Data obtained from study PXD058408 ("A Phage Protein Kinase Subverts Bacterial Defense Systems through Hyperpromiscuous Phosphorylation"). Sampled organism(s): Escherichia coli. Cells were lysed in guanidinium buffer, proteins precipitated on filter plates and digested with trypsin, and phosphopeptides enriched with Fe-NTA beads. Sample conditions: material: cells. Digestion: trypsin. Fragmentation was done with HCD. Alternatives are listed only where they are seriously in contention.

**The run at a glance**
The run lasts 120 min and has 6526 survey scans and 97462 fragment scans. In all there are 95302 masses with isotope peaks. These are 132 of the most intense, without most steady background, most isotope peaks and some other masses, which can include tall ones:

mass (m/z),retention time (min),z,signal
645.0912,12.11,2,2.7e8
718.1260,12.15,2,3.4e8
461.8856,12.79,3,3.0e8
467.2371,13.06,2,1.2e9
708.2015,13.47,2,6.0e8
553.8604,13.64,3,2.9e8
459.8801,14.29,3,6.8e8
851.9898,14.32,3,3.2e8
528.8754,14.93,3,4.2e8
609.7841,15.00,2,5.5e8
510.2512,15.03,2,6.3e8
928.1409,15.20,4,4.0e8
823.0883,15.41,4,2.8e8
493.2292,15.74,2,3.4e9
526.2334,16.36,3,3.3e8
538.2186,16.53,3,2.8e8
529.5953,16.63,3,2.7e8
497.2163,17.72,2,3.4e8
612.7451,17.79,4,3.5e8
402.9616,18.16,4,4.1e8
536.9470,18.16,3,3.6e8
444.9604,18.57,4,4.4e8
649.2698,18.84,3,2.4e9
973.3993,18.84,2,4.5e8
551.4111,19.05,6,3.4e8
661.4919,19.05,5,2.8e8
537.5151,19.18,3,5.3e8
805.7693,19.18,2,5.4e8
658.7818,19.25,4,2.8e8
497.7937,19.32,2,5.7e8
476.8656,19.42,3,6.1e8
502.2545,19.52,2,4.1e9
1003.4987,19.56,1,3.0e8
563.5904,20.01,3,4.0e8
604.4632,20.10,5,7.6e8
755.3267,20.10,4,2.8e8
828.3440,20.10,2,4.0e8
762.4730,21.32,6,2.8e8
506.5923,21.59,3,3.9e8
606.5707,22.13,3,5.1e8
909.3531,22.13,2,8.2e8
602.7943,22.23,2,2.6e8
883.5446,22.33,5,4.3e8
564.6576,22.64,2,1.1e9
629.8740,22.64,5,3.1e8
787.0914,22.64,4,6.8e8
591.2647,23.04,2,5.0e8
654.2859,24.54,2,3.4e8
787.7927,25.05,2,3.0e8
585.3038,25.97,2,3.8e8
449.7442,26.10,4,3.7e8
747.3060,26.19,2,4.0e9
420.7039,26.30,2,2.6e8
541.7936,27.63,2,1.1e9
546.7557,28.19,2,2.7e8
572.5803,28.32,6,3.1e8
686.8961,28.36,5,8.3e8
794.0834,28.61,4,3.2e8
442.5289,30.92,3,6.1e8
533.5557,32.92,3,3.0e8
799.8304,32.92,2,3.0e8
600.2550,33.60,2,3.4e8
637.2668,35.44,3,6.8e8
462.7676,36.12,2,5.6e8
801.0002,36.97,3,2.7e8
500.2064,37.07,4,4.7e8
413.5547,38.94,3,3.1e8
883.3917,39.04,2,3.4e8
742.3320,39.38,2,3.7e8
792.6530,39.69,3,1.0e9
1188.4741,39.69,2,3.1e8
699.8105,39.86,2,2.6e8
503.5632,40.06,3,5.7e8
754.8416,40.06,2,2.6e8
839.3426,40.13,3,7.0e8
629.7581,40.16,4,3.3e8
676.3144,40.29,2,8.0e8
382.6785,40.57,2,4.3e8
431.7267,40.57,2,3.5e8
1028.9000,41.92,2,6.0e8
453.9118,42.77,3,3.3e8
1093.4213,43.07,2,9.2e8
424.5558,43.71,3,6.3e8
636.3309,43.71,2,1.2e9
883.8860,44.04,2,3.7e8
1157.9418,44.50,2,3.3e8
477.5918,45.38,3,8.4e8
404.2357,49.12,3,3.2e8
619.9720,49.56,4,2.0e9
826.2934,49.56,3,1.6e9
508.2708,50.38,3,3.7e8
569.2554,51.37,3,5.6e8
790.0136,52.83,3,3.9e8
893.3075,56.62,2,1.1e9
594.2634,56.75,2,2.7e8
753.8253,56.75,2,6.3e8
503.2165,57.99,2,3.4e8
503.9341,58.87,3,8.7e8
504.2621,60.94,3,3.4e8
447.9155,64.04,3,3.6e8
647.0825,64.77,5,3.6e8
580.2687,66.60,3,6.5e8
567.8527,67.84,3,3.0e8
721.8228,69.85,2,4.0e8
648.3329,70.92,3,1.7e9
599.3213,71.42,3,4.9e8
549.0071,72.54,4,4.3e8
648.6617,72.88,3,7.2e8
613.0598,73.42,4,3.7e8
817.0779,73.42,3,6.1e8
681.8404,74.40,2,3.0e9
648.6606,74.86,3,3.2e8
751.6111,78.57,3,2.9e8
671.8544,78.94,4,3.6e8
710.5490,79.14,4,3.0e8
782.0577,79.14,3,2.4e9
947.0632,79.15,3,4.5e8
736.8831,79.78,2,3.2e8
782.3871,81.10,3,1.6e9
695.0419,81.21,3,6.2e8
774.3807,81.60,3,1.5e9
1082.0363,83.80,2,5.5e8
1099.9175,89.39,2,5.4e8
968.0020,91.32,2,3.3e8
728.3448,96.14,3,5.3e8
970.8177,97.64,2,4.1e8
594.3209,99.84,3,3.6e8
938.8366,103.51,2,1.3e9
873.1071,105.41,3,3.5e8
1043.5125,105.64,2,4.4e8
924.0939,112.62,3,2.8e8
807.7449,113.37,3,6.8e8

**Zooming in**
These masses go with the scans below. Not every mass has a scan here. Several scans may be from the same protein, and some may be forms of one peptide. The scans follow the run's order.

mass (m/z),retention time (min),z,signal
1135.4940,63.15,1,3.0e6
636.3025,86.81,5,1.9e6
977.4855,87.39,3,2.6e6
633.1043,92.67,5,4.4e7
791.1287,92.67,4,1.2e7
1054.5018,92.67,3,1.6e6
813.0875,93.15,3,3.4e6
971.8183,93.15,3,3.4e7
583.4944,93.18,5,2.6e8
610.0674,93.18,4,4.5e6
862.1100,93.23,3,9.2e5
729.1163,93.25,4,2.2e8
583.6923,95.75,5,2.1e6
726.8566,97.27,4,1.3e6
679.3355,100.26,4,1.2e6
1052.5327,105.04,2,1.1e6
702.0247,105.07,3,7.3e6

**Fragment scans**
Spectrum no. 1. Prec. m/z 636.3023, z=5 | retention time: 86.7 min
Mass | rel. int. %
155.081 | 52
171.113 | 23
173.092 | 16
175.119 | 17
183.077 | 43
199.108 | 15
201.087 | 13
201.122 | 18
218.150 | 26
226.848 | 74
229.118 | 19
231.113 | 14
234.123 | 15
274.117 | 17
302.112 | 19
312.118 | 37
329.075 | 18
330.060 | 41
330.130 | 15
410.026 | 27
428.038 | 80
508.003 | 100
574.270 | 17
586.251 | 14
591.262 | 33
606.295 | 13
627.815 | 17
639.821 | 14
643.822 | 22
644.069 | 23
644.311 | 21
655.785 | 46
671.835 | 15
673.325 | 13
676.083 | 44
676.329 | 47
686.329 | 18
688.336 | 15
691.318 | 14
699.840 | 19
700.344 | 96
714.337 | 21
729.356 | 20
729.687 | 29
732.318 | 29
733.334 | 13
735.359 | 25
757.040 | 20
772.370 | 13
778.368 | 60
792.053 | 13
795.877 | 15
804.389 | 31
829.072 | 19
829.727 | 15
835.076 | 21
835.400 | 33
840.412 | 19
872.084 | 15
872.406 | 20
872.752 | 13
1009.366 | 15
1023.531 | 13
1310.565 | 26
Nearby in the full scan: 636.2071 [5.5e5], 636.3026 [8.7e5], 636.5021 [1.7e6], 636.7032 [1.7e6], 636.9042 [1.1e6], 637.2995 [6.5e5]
Best candidate: EAEFPTGIM[Oxidation]LEQHAIAIPHC[Glutathione]EAIHAK
Match probability: 0.35
Close rivals: anything else, probability 0.65
Interpreted peaks: 173.092: a2, 183.077: b2-H2O, 201.087: b2, 201.122: y2-NH3, 218.150: y2, 312.118: b3-H2O, 330.130: b3, 655.785: y9^2, 729.356: y17^3, 729.687: y17^3 isotope, 732.318: b7, 778.368: y18^3, 795.877: y12-NH3^2, 804.389: y12^2, 835.076: y20^3, 1310.565: y9

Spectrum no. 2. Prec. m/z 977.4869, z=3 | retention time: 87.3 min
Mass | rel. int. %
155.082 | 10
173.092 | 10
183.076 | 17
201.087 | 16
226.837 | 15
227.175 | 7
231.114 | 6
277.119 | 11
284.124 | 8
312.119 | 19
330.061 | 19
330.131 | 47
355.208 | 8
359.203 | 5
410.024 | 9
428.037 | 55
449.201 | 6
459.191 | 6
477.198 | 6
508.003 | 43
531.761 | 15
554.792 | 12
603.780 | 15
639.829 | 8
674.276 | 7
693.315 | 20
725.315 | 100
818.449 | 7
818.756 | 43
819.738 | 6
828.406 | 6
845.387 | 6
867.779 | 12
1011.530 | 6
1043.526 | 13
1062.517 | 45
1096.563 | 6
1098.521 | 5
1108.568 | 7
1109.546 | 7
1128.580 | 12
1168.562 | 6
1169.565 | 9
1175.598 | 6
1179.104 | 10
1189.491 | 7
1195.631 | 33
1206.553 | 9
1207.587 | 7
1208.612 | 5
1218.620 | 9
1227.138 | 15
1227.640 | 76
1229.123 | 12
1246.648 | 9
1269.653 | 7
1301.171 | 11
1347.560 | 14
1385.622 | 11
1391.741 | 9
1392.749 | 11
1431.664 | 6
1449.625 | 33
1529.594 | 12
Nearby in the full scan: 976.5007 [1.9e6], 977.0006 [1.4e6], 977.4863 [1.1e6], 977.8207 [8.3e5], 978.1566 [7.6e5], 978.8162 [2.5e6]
Best candidate: EAEFPTGIM[Oxidation]LEQ[Deamidated]HAIAIPHC[Carbamidomethyl]EAIHAK
Match probability: 0.50
Close rivals: EAEFPTGIM[Oxidation]LEQHAIAIPHC[Carbamidomethyl]EAIHAK selected as M+1, probability 0.35; anything else, probability 0.15
A deamidated peptide is hard to tell from a heavier isotope of the unmodified one.
Interpreted peaks (first sequence): 173.092: a2, 183.076: b2-H2O, 201.087: b2, 312.119: b3-H2O, 330.131: b3, 355.208: y3, 449.201: a4, 459.191: b4-H2O, 477.198: b4, 531.761: y9^2, 828.406: y7, 845.387: b8, 1043.526: y18^2, 1062.517: y9, 1128.580: y20^2, 1175.598: y10, 1179.104: y21^2, 1218.620: y22-H2O^2, 1227.640: y22^2, 1246.648: y11, 1301.171: y23^2

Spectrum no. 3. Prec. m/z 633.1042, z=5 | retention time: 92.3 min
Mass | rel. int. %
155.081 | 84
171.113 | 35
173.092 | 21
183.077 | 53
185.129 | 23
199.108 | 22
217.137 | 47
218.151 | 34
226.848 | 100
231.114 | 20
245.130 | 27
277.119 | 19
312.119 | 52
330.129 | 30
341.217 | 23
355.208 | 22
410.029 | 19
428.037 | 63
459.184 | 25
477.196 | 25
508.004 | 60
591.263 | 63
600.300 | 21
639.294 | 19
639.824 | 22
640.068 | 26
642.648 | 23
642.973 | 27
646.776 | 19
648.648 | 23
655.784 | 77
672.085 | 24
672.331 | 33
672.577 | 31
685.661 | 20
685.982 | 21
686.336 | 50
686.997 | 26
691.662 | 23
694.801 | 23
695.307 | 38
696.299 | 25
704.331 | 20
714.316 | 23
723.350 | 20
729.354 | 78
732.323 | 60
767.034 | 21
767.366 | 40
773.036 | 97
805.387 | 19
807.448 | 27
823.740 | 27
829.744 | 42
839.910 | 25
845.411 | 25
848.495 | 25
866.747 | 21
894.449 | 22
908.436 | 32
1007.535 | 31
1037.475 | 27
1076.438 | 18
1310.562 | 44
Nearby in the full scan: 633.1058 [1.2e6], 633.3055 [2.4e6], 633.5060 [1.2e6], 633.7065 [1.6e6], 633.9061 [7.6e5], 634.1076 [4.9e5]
Best candidate: EAEFPTGIMLEQHAIAIPHC[Glutathione]EAIHAK
Match probability: 0.85
Close rivals: anything else, probability 0.15
Interpreted peaks: 173.092: a2, 183.077: b2-H2O, 218.151: y2, 312.119: b3-H2O, 330.129: b3, 355.208: y3, 459.184: b4-H2O, 477.196: b4, 646.776: y9-H2O^2, 648.648: y15^3, 655.784: y9^2, 691.662: y16^3, 704.331: a7, 714.316: b7-H2O, 729.354: y17^3, 732.323: b7, 773.036: y18^3, 829.744: y20^3, 839.910: y13^2, 845.411: b8, 908.436: y14^2, 1076.438: y7, 1310.562: y9

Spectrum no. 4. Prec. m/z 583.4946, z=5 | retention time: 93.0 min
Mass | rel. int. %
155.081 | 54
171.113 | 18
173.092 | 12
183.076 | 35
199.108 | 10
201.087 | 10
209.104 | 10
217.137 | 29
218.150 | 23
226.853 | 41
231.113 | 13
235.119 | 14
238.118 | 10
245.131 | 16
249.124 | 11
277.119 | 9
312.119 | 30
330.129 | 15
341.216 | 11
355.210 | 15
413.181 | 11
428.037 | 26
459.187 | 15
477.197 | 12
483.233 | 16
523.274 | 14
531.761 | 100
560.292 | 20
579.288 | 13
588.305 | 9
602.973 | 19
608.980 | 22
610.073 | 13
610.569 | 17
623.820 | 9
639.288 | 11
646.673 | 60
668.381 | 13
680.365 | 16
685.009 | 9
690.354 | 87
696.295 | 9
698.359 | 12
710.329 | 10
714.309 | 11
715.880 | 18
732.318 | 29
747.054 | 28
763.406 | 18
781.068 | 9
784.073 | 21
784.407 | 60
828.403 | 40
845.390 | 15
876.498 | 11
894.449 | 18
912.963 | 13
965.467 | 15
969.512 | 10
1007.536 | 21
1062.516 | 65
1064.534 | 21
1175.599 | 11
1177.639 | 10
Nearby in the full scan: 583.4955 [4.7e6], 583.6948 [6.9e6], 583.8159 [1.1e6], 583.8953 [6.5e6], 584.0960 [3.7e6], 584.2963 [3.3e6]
Relative to scan 3, the neutral mass is about 248.05 Da lighter. The peaks in common include scan 3's b3, b4, b7, y2 and y3. Shifted by that mass, divided by the ion's charge: that scan's y7 to 828.403, y9 to 1062.516, y9^2 to 531.761, y13^2 to 715.880, y14^2 to 784.407.
Best candidate: EAEFPTGIMLEQHAIAIPHC[Carbamidomethyl]EAIHAK
Match probability: 0.99
Close rivals: none
Interpreted peaks: 171.113: GI internal, 173.092: a2, 183.076: b2-H2O, 199.108: PT internal, 201.087: b2, 209.104: HA internal, 217.137: IM-CO internal, 218.150: y2, 235.119: PH internal, 245.131: IM internal, 249.124: EF-CO internal, 277.119: EF internal, 312.119: b3-H2O, 330.129: b3, 355.210: y3, 459.187: b4-H2O, 477.197: b4, 483.233: y8^2, 523.274: y14^3, 531.761: y9^2, 588.305: y10^2, 608.980: y16^3, 623.820: y11^2, 646.673: y17^3, 668.381: y6, 680.365: y12^2, 690.354: y18^3, 714.309: b7-H2O, 715.880: y13^2, 732.318: b7, 747.054: y20^3, 784.407: y14^2, 828.403: y7, 912.963: y16^2, 965.467: y8, 969.512: y17^2, 1062.516: y9, 1175.599: y10

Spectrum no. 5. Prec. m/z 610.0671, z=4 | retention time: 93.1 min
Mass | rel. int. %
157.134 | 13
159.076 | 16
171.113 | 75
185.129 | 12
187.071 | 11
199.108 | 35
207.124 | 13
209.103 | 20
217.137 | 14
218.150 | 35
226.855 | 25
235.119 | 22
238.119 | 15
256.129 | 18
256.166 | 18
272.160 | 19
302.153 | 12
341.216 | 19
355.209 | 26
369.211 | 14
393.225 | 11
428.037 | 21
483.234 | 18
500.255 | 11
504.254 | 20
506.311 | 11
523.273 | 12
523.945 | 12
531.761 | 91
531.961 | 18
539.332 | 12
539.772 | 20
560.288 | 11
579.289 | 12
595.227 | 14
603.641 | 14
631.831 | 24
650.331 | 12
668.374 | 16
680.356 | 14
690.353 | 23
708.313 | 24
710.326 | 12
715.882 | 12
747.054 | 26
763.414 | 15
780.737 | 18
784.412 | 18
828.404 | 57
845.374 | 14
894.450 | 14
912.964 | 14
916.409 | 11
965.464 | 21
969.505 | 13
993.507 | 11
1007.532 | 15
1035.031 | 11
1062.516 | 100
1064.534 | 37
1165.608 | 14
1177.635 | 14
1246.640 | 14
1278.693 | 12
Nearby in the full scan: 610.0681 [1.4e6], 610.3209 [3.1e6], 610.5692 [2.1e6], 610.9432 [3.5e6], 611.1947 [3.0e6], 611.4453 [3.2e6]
Relative to scan 4, the neutral mass is about 476.20 Da lighter. The two peak together, so the shorter may have broken off the longer in the ion source. The peaks in common include that scan's y9^2, y13^2, y14^2, y14^3, y16^2, y17^2, y18^3 and y20^3.
Best candidate: PTGIMLEQHAIAIPHC[Carbamidomethyl]EAIHAK
Match probability: 0.99
Close rivals: none
Interpreted peaks: 157.134: AI-CO internal, 159.076: TG internal, 171.113: a2, 185.129: AI internal, 199.108: b2, 207.124: PH-CO internal, 209.103: HA internal, 218.150: y2, 235.119: PH internal, 238.119: b3-H2O, 256.129: b3, 256.166: AIA internal, 272.160: TGI internal, 302.153: GIM internal, 341.216: a4, 355.209: y3, 369.211: b4, 393.225: HAIA internal, 483.234: y8^2, 500.255: b5, 504.254: b9^2, 523.273: y14^3, 531.761: y9^2, 539.332: y5, 539.772: b10^2, 595.227: PHC[Carbamidomethyl]EA internal, 631.831: b12^2, 668.374: y6, 690.353: y18^3, 708.313: PHC[Carbamidomethyl]EAI internal, 715.882: y13^2, 747.054: y20^3, 780.737: y21^3, 784.412: y14^2, 828.404: y7, 912.964: y16^2, 965.464: y8, 969.505: y17^2, 1035.031: y18^2, 1062.516: y9, 1246.640: y11

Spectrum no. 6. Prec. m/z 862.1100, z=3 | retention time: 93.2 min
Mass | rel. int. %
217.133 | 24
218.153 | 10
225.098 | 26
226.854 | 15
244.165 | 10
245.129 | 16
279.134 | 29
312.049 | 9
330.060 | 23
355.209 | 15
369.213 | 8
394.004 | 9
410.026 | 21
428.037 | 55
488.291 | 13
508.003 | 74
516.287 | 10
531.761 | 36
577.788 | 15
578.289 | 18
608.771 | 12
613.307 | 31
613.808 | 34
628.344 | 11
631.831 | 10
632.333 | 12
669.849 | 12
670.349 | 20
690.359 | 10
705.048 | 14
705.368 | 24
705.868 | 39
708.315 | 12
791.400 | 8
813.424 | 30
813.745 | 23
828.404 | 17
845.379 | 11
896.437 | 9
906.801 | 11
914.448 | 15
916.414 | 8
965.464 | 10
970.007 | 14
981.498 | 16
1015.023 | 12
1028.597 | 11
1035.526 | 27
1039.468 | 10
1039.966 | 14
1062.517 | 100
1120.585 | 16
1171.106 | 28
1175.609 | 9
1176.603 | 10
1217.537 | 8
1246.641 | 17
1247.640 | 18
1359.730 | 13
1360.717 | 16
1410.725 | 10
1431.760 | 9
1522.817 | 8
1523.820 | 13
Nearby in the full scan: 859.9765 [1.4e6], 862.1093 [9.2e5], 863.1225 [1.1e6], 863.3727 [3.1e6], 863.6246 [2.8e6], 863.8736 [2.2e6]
Against scan 5, the neutral mass is about 147.07 Da heavier. Shared peaks include scan 5's y2, y3, y7, y8, y9, y9^2 and y11. Shifted by that mass, divided by the ion's charge: that scan's b4 to 516.287 (b5 here), b9^2 to 577.788 (b10^2 here), b10^2 to 613.307 (b11^2 here), b12^2 to 705.368 (b13^2 here).
Best candidate: FPTGIMLEQHAIAIPHC[Carbamidomethyl]EAIHAK
Match probability: 0.99
Close rivals: none
Interpreted peaks: 217.133: a2, 218.153: y2, 245.129: b2, 355.209: y3, 369.213: PTGI internal, 488.291: a5, 516.287: b5, 531.761: y9^2, 577.788: b10^2, 578.289: b10^2 isotope, 613.307: b11^2, 613.808: b11^2 isotope, 669.849: b12^2, 705.368: b13^2, 705.868: b13^2 isotope, 708.315: PHC[Carbamidomethyl]EAI internal, 828.404: y7, 965.464: y8, 1062.517: y9, 1175.609: y10, 1176.603: y10 isotope, 1246.641: y11, 1247.640: y11 isotope, 1359.730: y12, 1522.817: b14, 1523.820: b14 isotope

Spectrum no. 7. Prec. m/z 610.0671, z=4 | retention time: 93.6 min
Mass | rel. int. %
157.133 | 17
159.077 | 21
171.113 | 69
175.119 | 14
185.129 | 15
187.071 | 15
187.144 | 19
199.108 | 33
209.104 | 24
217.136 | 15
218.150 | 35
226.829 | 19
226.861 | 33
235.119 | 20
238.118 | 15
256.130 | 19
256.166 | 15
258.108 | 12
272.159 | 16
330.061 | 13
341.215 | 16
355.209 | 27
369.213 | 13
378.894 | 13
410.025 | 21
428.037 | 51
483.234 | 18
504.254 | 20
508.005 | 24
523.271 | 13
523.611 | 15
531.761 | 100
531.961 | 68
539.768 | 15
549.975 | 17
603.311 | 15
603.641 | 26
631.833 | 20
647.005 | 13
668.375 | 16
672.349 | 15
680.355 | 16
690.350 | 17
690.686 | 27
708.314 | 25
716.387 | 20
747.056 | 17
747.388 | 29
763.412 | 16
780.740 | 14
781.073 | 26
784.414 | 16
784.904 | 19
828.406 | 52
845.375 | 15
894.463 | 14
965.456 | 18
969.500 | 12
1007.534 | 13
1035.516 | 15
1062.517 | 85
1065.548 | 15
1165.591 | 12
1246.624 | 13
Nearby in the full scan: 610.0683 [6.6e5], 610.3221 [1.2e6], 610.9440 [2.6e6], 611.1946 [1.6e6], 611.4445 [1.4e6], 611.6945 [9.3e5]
The same precursor as scan 5. Recurring here: scan 5's y9^2, y11, y14^2, y14^3, y17^2, y18^3, y20^3 and y21^3.
Best candidate: PTGIMLEQHAIAIPHC[Carbamidomethyl]EAIHAK
Match probability: 0.99
Close rivals: none
Interpreted peaks: 157.133: AI-CO internal, 159.077: TG internal, 171.113: a2, 185.129: AI internal, 199.108: b2, 209.104: HA internal, 218.150: y2, 235.119: PH internal, 238.118: b3-H2O, 256.130: b3, 256.166: AIA internal, 258.108: EQ internal, 272.159: TGI internal, 355.209: y3, 369.213: b4, 483.234: y8^2, 504.254: b9^2, 523.271: y14^3, 531.761: y9^2, 539.768: b10^2, 631.833: b12^2, 668.375: y6, 680.355: y12^2, 690.350: y18^3, 690.686: y18^3 isotope, 708.314: PHC[Carbamidomethyl]EAI internal, 747.056: y20^3, 747.388: y20^3 isotope, 780.740: y21^3, 781.073: y21^3 isotope, 784.414: y14^2, 828.406: y7, 965.456: y8, 969.500: y17^2, 1062.517: y9, 1246.624: y11

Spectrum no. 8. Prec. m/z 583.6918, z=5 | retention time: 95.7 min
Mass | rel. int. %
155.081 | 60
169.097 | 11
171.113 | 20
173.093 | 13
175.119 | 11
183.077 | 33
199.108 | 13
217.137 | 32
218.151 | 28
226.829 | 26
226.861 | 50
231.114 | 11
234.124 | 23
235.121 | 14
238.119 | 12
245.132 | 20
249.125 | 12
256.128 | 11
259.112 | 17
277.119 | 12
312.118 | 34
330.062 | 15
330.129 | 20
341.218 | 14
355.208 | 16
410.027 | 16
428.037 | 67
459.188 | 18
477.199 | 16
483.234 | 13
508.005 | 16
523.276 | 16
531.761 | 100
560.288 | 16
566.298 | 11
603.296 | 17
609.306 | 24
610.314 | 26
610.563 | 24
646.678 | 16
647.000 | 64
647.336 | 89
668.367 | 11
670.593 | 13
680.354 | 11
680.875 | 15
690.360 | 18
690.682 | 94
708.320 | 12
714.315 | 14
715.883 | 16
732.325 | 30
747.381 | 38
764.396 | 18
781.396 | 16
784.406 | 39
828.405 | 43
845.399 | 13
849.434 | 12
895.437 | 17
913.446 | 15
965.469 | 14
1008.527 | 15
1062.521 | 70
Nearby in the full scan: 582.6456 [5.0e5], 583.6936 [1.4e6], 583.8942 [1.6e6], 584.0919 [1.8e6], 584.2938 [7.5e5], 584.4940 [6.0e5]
Against scan 4, the neutral mass is about 0.99 Da heavier. Shared peaks include scan 4's y8, y8^2, y9, y9^2, y12^2, y13^2, y14^2 and y14^3. Shifted by that mass, divided by the ion's charge: that scan's y16^2 to 913.446, y16^3 to 609.306, y17^3 to 647.000, y18^3 to 690.682, y20^3 to 747.381.
Best candidate: EAEFPTGIMLEQ[Deamidated]HAIAIPHC[Carbamidomethyl]EAIHAK
Match probability: 0.65
Close rivals: EAEFPTGIMLEQHAIAIPHC[Carbamidomethyl]EAIHAK selected as M+1, probability 0.30
A deamidated peptide is hard to tell from a heavier isotope of the unmodified one.
Interpreted peaks (first sequence): 171.113: GI internal, 173.093: a2, 183.077: b2-H2O, 199.108: PT internal, 217.137: IM-CO internal, 218.151: y2, 235.121: PH internal, 238.119: PTG-H2O internal, 245.132: IM internal, 249.125: EF-CO internal, 256.128: PTG internal, 277.119: EF internal, 312.118: b3-H2O, 330.129: b3, 355.208: y3, 459.188: b4-H2O, 477.199: b4, 483.234: y8^2, 523.276: y14^3, 531.761: y9^2, 566.298: y15^3, 609.306: y16^3, 647.000: y17^3, 647.336: y17^3 isotope, 668.367: y6, 680.354: y12^2, 690.682: y18^3, 714.315: b7-H2O, 715.883: y13^2, 732.325: b7, 747.381: y20^3, 784.406: y14^2, 828.405: y7, 845.399: b8, 913.446: y16^2, 965.469: y8, 1062.521: y9

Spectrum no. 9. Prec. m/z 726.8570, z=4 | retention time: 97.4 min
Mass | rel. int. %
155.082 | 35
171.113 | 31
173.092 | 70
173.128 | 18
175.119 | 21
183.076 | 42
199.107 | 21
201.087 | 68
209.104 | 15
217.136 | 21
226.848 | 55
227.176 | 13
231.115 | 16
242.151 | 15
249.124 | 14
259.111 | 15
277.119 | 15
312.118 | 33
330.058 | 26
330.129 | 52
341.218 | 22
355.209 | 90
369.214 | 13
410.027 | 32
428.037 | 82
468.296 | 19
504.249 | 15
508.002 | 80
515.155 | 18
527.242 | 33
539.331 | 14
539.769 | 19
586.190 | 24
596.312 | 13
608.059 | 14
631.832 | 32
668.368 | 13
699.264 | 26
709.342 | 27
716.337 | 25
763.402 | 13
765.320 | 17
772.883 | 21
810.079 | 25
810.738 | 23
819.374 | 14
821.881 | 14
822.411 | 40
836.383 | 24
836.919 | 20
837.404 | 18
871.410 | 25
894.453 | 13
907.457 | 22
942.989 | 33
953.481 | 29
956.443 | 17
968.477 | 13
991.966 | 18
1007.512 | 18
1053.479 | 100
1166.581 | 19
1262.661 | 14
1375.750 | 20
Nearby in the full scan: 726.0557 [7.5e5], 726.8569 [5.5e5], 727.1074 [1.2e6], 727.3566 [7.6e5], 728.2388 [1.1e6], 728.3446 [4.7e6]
Best candidate: EAEFPTGIMLEQHAIAIPHC[Trioxidation]EAIHAK
Match probability: 0.40
Close rivals: anything else, probability 0.60
Interpreted peaks: 173.092: a2, 183.076: b2-H2O, 201.087: b2, 312.118: b3-H2O, 330.129: b3, 355.209: y3, 369.214: PTGI internal, 468.296: y4, 515.155: PHC[Trioxidation]E internal, 527.242: y9^2, 539.331: y5, 586.190: PHC[Trioxidation]EA internal, 668.368: y6, 810.079: y22^3, 819.374: y7, 956.443: y8, 1053.479: y9, 1166.581: y10

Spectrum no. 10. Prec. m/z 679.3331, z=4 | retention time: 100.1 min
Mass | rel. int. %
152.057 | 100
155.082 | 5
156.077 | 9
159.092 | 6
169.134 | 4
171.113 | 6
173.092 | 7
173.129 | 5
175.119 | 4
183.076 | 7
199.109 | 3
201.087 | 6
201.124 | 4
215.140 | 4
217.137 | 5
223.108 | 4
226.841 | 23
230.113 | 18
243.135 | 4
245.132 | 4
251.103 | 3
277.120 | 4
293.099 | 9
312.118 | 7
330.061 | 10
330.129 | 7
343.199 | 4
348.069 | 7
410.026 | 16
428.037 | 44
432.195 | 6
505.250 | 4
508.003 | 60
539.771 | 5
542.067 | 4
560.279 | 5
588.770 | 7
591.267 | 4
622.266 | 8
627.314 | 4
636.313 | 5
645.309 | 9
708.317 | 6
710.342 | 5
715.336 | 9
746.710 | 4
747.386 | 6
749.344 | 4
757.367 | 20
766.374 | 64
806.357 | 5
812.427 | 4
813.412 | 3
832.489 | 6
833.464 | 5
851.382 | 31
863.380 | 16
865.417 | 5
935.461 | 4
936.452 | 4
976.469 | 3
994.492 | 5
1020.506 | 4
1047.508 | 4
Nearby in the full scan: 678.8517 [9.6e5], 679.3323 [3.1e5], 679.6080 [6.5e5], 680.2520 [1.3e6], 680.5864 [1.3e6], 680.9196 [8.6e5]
Compared with scan 4, this peptide measures about 199.13 Da lighter. Shared peaks include scan 4's b2 and b3. Moved by the same mass, divided by the ion's charge: that scan's y3 to 156.077 (y1 here), y9 to 863.380 (y7 here), y9^2 to 432.195 (y7^2 here), y10 to 976.469 (y8 here).
Best candidate: EAEFPTGIMLEQHAIAIPHC[Carbamidomethyl]EAIH
Match probability: 0.90
Close rivals: none
Interpreted peaks: 156.077: y1, 173.092: a2, 183.076: b2-H2O, 201.087: b2, 312.118: b3-H2O, 330.129: b3, 432.195: y7^2, 746.710: y20^3, 863.380: y7, 935.461: y16^2, 976.469: y8, 1020.506: y18^2, 1047.508: y9

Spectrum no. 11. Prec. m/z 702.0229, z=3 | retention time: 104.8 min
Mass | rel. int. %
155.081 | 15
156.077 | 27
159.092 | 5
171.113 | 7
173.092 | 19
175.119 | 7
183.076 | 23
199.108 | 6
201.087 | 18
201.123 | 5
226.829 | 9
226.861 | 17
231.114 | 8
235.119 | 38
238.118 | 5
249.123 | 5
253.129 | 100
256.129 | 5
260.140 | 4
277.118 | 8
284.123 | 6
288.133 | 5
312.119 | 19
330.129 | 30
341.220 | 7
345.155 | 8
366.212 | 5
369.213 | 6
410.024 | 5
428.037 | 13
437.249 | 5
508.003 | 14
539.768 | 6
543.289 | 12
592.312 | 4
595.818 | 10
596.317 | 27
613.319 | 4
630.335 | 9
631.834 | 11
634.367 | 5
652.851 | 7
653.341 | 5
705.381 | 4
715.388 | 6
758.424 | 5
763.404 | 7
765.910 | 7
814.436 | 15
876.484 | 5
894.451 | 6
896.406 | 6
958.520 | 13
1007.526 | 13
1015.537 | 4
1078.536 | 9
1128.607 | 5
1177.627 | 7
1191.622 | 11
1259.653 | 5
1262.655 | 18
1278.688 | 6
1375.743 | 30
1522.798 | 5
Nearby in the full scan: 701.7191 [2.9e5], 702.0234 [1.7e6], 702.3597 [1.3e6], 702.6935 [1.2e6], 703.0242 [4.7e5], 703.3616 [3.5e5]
Relative to scan 10, this peptide measures about 610.26 Da lighter. Shared peaks include scan 10's b2, b3 and y1. Moved by the same mass, divided by the ion's charge: scan 10's y7 to 253.129 (y2 here), y8 to 366.212 (y3 here), y9 to 437.249 (y4 here), y16^2 to 630.335 (y11^2 here), y18^2 to 715.388 (y13^2 here).
Best candidate: EAEFPTGIMLEQHAIAIPH
Match probability: 0.99
Close rivals: none
Interpreted peaks: 156.077: y1, 171.113: GI internal, 173.092: a2, 183.076: b2-H2O, 199.108: PT internal, 201.087: b2, 235.119: y2-H2O, 238.118: PTG-H2O internal, 249.123: EF-CO internal, 253.129: y2, 256.129: PTG internal, 277.118: EF internal, 312.119: b3-H2O, 330.129: b3, 366.212: y3, 369.213: PTGI internal, 437.249: y4, 592.312: y16^3, 630.335: y11^2, 715.388: y13^2, 758.424: y7, 765.910: y14^2, 814.436: y15^2, 1015.537: y9, 1128.607: y10, 1259.653: y11

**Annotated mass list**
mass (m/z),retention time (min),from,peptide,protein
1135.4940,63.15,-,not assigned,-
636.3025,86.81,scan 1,EAEFPTGIM[Oxidation]LEQHAIAIPHC[Glutathione]EAIHAK (only a guess),"gatA, if the peptide is right"
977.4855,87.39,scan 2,EAEFPTGIM[Oxidation]LEQ[Deamidated]HAIAIPHC[Carbamidomethyl]EAIHAK (uncertain),gatA
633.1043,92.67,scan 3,EAEFPTGIMLEQHAIAIPHC[Glutathione]EAIHAK,gatA
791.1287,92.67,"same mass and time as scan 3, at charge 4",EAEFPTGIMLEQHAIAIPHC[Glutathione]EAIHAK,gatA
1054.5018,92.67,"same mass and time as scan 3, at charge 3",EAEFPTGIMLEQHAIAIPHC[Glutathione]EAIHAK,gatA
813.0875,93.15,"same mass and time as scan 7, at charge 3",PTGIMLEQHAIAIPHC[Carbamidomethyl]EAIHAK,gatA
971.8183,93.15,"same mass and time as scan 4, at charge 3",EAEFPTGIMLEQHAIAIPHC[Carbamidomethyl]EAIHAK,gatA
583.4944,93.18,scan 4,EAEFPTGIMLEQHAIAIPHC[Carbamidomethyl]EAIHAK,gatA
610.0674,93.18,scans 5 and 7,PTGIMLEQHAIAIPHC[Carbamidomethyl]EAIHAK,gatA
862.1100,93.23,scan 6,FPTGIMLEQHAIAIPHC[Carbamidomethyl]EAIHAK,gatA
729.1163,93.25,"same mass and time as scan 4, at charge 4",EAEFPTGIMLEQHAIAIPHC[Carbamidomethyl]EAIHAK,gatA
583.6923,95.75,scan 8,EAEFPTGIMLEQ[Deamidated]HAIAIPHC[Carbamidomethyl]EAIHAK (uncertain),gatA
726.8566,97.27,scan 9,EAEFPTGIMLEQHAIAIPHC[Trioxidation]EAIHAK (only a guess),"gatA, if the peptide is right"
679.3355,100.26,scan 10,EAEFPTGIMLEQHAIAIPHC[Carbamidomethyl]EAIH,gatA
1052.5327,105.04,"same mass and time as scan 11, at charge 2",EAEFPTGIMLEQHAIAIPH,gatA
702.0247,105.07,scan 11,EAEFPTGIMLEQHAIAIPH,gatA

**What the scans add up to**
- Scans 2, 3, 4, 5, 6, 7, 8, 10 and 11: 5 peptides of PTS system galactitol-specific EIIA component (gatA, P69814). These scans cover residues 44-69 of its 150 residues. Scans 1 and 9 may belong here too.